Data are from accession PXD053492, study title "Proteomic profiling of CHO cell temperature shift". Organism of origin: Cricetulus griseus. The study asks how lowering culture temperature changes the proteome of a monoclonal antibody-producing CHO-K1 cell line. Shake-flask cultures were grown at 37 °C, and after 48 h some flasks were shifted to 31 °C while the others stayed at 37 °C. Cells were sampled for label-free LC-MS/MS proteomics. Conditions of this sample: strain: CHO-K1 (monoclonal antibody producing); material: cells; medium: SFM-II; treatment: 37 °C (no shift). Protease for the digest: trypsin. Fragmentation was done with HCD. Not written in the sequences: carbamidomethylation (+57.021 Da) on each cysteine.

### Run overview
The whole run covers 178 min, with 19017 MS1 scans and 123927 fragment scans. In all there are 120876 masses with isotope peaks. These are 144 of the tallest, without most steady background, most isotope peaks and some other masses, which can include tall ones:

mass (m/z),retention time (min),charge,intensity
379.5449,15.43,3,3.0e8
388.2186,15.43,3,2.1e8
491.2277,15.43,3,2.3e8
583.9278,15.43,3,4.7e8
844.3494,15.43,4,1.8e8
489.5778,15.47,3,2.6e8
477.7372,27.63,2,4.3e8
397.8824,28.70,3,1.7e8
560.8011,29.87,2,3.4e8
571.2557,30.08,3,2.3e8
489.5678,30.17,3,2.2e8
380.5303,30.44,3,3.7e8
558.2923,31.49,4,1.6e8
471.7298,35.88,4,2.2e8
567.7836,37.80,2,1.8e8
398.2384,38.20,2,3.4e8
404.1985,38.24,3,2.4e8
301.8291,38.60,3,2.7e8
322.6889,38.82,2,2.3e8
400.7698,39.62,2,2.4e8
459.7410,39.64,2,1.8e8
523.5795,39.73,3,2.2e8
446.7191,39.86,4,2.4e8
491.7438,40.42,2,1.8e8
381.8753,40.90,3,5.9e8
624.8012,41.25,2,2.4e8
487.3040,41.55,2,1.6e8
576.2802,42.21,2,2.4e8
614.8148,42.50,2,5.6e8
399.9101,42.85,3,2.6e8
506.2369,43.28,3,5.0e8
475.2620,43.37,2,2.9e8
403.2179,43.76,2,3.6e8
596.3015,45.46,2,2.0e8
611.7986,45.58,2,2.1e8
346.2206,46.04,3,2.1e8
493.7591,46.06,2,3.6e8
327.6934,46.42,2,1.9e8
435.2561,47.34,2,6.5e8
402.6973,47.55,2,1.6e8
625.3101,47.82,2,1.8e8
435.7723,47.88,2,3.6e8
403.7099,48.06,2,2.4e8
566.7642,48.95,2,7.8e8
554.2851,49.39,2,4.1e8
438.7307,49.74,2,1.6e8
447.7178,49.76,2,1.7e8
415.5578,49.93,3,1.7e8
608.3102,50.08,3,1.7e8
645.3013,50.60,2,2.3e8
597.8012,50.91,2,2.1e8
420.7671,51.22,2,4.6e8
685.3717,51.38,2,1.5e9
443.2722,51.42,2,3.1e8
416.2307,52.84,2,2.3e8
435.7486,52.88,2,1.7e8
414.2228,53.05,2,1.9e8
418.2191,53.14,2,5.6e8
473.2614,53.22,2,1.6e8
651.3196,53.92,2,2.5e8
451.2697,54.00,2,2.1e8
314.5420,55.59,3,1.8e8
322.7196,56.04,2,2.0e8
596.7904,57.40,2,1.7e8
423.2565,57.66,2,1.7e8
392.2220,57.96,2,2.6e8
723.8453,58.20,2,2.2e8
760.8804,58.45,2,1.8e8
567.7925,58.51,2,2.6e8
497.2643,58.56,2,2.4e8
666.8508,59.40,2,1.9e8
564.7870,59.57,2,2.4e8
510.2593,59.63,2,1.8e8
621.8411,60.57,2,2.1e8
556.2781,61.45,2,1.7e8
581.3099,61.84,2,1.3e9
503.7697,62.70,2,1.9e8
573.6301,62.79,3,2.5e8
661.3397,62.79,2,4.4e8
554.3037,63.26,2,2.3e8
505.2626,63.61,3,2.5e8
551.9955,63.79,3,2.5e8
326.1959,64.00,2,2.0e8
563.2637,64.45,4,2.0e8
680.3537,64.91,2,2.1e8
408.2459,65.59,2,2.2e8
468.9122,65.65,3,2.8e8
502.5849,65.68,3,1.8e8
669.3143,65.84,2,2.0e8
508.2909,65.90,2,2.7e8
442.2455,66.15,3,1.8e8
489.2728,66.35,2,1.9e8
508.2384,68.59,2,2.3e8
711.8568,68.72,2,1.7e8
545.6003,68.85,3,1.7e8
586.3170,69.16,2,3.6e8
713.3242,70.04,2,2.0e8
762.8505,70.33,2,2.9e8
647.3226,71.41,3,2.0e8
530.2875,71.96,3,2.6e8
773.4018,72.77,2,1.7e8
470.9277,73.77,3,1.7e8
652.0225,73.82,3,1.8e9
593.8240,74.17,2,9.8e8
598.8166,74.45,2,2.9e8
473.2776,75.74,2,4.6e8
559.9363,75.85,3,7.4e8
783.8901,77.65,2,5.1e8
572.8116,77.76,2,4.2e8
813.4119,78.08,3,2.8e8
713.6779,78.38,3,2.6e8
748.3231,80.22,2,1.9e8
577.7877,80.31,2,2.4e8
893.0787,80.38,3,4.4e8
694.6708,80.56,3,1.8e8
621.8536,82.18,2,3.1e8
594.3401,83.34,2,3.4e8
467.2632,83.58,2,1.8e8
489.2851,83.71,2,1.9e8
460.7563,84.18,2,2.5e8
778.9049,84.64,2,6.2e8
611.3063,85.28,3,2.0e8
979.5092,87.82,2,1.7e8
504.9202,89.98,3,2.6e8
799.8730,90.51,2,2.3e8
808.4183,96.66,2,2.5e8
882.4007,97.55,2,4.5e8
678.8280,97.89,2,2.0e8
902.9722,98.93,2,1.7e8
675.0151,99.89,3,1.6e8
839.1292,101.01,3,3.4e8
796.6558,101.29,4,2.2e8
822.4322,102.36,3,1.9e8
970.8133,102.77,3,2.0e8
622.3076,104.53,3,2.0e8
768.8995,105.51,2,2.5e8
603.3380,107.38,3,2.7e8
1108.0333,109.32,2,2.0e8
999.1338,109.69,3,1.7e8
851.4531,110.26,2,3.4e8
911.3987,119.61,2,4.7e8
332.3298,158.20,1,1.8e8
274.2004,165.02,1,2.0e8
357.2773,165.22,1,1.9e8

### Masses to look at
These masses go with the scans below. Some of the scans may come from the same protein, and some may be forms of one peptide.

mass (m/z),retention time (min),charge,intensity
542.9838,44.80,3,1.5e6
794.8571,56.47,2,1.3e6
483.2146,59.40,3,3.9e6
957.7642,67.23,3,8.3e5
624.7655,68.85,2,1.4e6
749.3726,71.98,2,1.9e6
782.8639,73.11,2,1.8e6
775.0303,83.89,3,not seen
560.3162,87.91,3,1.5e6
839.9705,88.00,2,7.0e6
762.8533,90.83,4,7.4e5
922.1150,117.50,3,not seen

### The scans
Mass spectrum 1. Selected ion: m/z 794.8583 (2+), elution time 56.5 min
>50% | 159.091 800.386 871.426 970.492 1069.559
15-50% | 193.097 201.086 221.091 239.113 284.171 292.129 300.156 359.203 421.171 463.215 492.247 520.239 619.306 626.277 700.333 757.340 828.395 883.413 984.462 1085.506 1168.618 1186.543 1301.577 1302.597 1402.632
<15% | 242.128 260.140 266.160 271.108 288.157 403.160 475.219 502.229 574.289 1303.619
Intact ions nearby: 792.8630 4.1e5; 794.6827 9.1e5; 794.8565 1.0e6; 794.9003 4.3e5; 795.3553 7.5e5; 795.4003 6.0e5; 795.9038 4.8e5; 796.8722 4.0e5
Ion assignments:
- y4, 463.22
- y5, 626.28
- y8, 883.41
- y9, 984.46
- y10, 1085.51
- y11, 1186.54
- y12, 1301.58
- y13, 1402.63
- b3, 403.16
- a2, 260.14
- immonium W, 159.09
ID: WTDTTTSGIYNSDK
Confidence: very high

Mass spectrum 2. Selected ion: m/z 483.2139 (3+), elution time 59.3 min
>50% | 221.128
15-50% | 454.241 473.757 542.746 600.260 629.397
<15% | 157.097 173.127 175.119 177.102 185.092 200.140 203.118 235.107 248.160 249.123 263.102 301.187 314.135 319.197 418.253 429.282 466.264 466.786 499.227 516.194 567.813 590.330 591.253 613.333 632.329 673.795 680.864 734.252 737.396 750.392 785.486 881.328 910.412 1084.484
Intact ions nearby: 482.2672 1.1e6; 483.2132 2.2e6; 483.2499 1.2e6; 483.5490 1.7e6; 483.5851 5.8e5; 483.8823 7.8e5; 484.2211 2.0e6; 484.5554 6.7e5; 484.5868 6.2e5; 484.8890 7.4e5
Ion assignments:
- y2, 248.16
- y3, 319.20
- y4, 466.26
- y5, 613.33
- y6, 750.39
- y8++, 499.23
- y9, 1084.48
- y9++, 542.75
- y10++, 600.26
- y11++, 673.80
- b2, 249.12
- y3-H2O, 301.19
- y10-H2O++, 591.25
- a2, 221.13
- internal FD-CO, 235.11
- internal FD, 263.10
ID: TFDSSCHFFATK
Confidence: very high

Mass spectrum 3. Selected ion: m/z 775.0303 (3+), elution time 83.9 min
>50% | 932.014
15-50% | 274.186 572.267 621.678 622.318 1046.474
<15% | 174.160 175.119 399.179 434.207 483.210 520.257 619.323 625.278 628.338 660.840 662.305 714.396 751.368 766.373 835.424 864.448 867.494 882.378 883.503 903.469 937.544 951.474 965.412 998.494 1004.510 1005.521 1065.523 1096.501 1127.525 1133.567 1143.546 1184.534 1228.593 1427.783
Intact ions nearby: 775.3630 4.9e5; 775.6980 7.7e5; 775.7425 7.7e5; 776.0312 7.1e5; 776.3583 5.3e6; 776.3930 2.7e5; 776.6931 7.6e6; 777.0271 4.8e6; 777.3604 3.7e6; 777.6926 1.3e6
Ion assignments:
- y1, 175.12
- y2, 274.19
- y4, 520.26
- y5, 619.32
- y8, 903.47
- y9, 1004.51
- y10, 1133.57
- y6-H2O, 714.40
- y11-H2O++, 622.32
- y9 isotope, 1005.52
ID: KWEETMANAQETGNLVMDVR isolated at M+1
Confidence: moderate
Runners-up: KWEETMAN[Deamidated]AQETGNLVMDVR - very low
Either deamidation, or the instrument picked a heavier isotope.

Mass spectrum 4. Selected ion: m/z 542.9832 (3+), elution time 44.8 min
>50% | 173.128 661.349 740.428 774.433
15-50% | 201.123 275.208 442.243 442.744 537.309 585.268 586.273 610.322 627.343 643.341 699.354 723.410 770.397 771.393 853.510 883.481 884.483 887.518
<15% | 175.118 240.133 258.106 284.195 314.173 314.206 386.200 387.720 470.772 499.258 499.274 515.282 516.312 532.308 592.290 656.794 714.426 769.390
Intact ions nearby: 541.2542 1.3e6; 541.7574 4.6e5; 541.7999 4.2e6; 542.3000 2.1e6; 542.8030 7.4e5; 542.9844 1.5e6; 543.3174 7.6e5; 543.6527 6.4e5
Ion assignments:
- y2, 275.21
- y4, 532.31
- y5, 661.35
- y6, 774.43
- y6++, 387.72
- y7, 887.52
- b5, 627.34
- b5++, 314.17
- b6, 740.43
- b7, 853.51
- y4-NH3, 515.28
- y5-H2O, 643.34
- b5-NH3, 610.32
- p-NH3+++, 537.31
- internal QE, 258.11
- internal QEK, 386.20
ID: KLQEQLLLEQEKK
Confidence: very high

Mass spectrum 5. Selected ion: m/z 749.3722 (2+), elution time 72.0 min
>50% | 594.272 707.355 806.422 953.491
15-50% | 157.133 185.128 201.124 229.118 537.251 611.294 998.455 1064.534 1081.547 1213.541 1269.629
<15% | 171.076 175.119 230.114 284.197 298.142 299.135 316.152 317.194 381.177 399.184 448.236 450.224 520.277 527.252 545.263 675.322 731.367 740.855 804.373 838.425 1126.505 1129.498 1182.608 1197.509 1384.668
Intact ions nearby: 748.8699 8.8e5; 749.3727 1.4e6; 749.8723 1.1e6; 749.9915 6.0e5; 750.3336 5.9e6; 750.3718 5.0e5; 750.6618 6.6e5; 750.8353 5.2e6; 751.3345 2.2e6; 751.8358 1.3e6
Ion assignments:
- y4, 450.22
- y5, 537.25
- y6, 594.27
- y7, 707.36
- y8, 806.42
- y9, 953.49
- y10, 1081.55
- y11, 1182.61
- y12, 1269.63
- y13, 1384.67
- b2, 229.12
- b3, 316.15
- b5, 545.26
- y10-NH3, 1064.53
- b3-H2O, 298.14
- b4-H2O, 399.18
- b5-H2O, 527.25
- a2, 201.12
- p-NH3++, 740.86
- internal TQ, 230.11
ID: LDSTQFVLGSSSEK
Confidence: very high

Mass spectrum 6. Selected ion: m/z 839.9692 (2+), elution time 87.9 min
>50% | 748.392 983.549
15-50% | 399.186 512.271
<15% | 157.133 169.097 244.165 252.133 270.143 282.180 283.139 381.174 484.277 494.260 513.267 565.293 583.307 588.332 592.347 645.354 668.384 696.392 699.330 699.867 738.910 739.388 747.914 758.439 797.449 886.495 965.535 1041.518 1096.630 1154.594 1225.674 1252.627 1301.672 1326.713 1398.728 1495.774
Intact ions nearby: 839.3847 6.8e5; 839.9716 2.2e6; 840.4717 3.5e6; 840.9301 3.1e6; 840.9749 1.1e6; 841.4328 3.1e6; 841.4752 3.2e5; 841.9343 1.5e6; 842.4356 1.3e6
Ion assignments:
- y6, 588.33
- y7, 645.35
- y8, 758.44
- y10, 886.50
- y11, 983.55
- y12, 1096.63
- y13, 1225.67
- y14, 1326.71
- y16++, 747.91
- b3, 282.18
- b6, 583.31
- b7, 696.39
- y11-H2O, 965.54
- y16-H2O++, 738.91
- y16-NH3++, 739.39
- b6-H2O, 565.29
- a2, 157.13
- internal PA, 169.10
- internal PAT-H2O, 252.13
- internal PAT, 270.14
- internal PATE, 399.19
- internal PATEI, 512.27
ID: ALPATEIPGALGPVTSGK
Confidence: very high

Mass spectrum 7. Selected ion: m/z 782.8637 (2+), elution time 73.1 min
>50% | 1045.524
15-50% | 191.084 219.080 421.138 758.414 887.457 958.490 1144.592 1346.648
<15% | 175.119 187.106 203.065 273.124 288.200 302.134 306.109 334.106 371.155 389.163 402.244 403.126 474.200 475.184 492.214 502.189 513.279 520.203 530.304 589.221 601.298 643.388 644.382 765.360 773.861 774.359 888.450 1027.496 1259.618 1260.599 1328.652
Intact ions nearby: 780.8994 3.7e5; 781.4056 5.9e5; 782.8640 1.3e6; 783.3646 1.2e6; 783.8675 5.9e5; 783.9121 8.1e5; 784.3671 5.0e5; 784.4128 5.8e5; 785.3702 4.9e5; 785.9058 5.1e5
Ion assignments:
- y1, 175.12
- y2, 288.20
- y3, 402.24
- y4, 530.30
- y5, 643.39
- y6, 758.41
- y7, 887.46
- y8, 958.49
- y9, 1045.52
- y10, 1144.59
- y11, 1259.62
- y12, 1346.65
- b2, 219.08
- b3, 306.11
- b4, 421.14
- b5, 520.20
- y4-NH3, 513.28
- y12-H2O, 1328.65
- b4-H2O, 403.13
- b5-H2O, 502.19
- b6-H2O, 589.22
- a2, 191.08
- a5, 492.21
- p-H2O++, 773.86
- p-NH3++, 774.36
- internal VS, 187.11
- internal SD, 203.07
- internal SDV, 302.13
- internal MSD, 334.11
- internal SDVS, 389.16
ID: SMSDVSAEDIQNLR
Confidence: very high

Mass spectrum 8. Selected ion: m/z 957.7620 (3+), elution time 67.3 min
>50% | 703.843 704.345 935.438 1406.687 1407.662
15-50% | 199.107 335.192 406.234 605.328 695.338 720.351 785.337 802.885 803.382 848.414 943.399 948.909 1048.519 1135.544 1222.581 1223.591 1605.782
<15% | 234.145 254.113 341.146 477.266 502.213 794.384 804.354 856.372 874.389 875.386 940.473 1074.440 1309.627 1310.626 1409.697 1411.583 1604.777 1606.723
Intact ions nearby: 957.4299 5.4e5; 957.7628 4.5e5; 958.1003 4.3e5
Ion assignments:
- y2, 234.15
- y3, 335.19
- y4, 406.23
- y5, 477.27
- y6, 605.33
- y7, 720.35
- y8, 848.41
- y9, 935.44
- y10, 1048.52
- y11, 1135.54
- y12, 1222.58
- y13, 1309.63
- y14, 1406.69
- y14++, 703.84
- y16, 1604.78
- y16++, 802.89
- b9, 874.39
- y14-NH3++, 695.34
- y16-NH3++, 794.38
- b8-H2O, 785.34
- b9-H2O, 856.37
- b10-H2O, 943.40
- b11-H2O, 1074.44
- internal PT, 199.11
- y14++ isotope, 704.35
- y16++ isotope, 803.38
- b9 isotope, 875.39
- y12 isotope, 1223.59
- y13 isotope, 1310.63
- y16 isotope, 1605.78
ID: EATTGEDVASMSSPTPSSSLSQDQAATSK isolated at M+1
Confidence: very high

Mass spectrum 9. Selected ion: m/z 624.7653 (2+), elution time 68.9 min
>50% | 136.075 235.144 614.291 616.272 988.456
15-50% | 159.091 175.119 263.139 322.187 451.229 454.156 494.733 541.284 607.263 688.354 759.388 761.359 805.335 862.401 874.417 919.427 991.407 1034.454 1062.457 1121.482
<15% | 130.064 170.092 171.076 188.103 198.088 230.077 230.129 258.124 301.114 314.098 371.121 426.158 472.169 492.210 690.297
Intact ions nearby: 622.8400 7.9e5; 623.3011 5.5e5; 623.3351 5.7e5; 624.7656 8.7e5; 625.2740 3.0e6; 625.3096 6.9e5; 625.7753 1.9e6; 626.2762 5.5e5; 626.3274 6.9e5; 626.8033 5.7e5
Ion assignments:
- y1, 175.12
- y5, 690.30
- y6, 805.34
- y7, 991.41
- y8, 1062.46
- b2, 258.12
- a2, 230.13
- immonium W, 159.09
ID: WAWDQEEER
Confidence: high

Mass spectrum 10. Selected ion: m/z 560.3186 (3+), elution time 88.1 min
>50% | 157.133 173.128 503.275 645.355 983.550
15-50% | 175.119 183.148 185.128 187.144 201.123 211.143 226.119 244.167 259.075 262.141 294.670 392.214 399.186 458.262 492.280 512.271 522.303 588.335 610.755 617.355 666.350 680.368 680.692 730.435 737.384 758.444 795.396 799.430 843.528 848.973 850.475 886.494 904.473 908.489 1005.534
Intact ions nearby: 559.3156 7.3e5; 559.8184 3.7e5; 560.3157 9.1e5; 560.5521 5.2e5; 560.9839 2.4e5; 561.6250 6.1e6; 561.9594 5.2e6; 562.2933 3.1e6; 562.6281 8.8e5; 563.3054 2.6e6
The same neutral mass as scan 6, in a different charge state and at about the same time. Shared peaks include that scan's y6, y7, y8, y10 and y11.
Ion assignments:
- y4, 392.21
- y6, 588.34
- y6++, 294.67
- y7, 645.36
- y8, 758.44
- y10, 886.49
- y11, 983.55
- y11++, 492.28
- b2, 185.13
- b9, 850.48
- a2, 157.13
- internal PGA, 226.12
- internal PATE, 399.19
- internal PATEI, 512.27
ID: ALPATEIPGALGPVTSGK
Confidence: high

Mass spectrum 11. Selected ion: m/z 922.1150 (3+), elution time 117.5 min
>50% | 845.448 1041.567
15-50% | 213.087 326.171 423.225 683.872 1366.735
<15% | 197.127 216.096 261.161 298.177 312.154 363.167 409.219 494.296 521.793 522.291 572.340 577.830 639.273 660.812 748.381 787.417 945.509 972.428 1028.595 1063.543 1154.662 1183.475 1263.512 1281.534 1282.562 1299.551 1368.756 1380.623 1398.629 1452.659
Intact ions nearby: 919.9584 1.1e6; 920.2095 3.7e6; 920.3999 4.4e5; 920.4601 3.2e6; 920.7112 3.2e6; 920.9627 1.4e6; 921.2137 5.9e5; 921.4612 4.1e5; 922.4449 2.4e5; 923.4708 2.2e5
Ion assignments:
- y8, 845.45
- y8++, 423.23
- y10, 1041.57
- y11, 1154.66
- y11++, 577.83
- y13, 1366.74
- y13++, 683.87
- y21++, 1063.54
- b2, 216.10
- b3, 363.17
- b5, 639.27
- b12, 1299.55
- b13, 1398.63
- b12-H2O, 1281.53
- b13-H2O, 1380.62
- internal VP, 197.13
- internal PD, 213.09
- internal VPT, 298.18
- internal VPD, 312.15
- internal PDL, 326.17
- internal PDLPV, 522.29
ID: SQFFEQGSSDSVVPDLPVPTLNASSR
Confidence: high

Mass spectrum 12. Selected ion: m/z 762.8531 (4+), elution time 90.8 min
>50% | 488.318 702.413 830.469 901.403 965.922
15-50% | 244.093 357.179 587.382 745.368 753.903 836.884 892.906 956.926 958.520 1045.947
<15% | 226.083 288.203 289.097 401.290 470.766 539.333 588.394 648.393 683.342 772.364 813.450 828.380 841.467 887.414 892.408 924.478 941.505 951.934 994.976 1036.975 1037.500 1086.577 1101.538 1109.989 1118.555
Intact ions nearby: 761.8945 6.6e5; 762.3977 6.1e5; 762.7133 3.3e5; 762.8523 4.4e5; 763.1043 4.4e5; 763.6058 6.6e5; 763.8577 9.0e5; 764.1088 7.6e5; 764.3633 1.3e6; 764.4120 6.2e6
Ion assignments:
- y2, 288.20
- y3, 401.29
- y4, 488.32
- y5, 587.38
- y6, 702.41
- y7, 830.47
- y8, 958.52
- y9, 1118.56
- b2, 244.09
- b12++, 772.36
- b13++, 836.88
- b14++, 901.40
- b15++, 965.92
- b16++, 1045.95
- b17++, 1109.99
- y7-NH3, 813.45
- y8-NH3, 941.51
- y8-H2O++, 470.77
- y9-NH3, 1101.54
- b2-H2O, 226.08
- b13-NH3++, 828.38
- b14-H2O++, 892.41
- b14-NH3++, 892.91
- b15-H2O++, 956.93
- internal CQ, 289.10
ID: ENVKEYLQTHWDEEECQQDVSLLR
Confidence: very high

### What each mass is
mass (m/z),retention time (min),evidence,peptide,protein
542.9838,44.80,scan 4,KLQEQLLLEQEKK,LIM domain only protein 7 (A0A061IM90)
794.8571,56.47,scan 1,WTDTTTSGIYNSDK,LIM domain only protein 7 (A0A061IM90)
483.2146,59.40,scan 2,TFDSSCHFFATK,Sparc
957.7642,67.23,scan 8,EATTGEDVASMSSPTPSSSLSQDQAATSK isolated at M+1,LIM domain only protein 7 (A0A061IM90)
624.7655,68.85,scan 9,WAWDQEEER,LIM domain only protein 7 (A0A061IM90)
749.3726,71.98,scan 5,LDSTQFVLGSSSEK,LIM domain only protein 7 (A0A061IM90)
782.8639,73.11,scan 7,SMSDVSAEDIQNLR,LIM domain only protein 7 (A0A061IM90)
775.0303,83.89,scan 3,KWEETMANAQETGNLVMDVR isolated at M+1 (uncertain),LIM domain only protein 7 (A0A061IM90)
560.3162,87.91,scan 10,ALPATEIPGALGPVTSGK,Rsl1d1
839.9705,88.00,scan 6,ALPATEIPGALGPVTSGK,Rsl1d1
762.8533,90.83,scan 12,ENVKEYLQTHWDEEECQQDVSLLR,Enoph1
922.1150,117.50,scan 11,SQFFEQGSSDSVVPDLPVPTLNASSR,a variant or close relative of LIM domain only protein 7 (A0A061IM90)

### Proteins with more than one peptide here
- Scans 1, 3, 4, 5, 7, 8, 9 and 11: 8 peptides of LIM domain only protein 7 (H671_1g3086, A0A061IM90) or of its close relatives.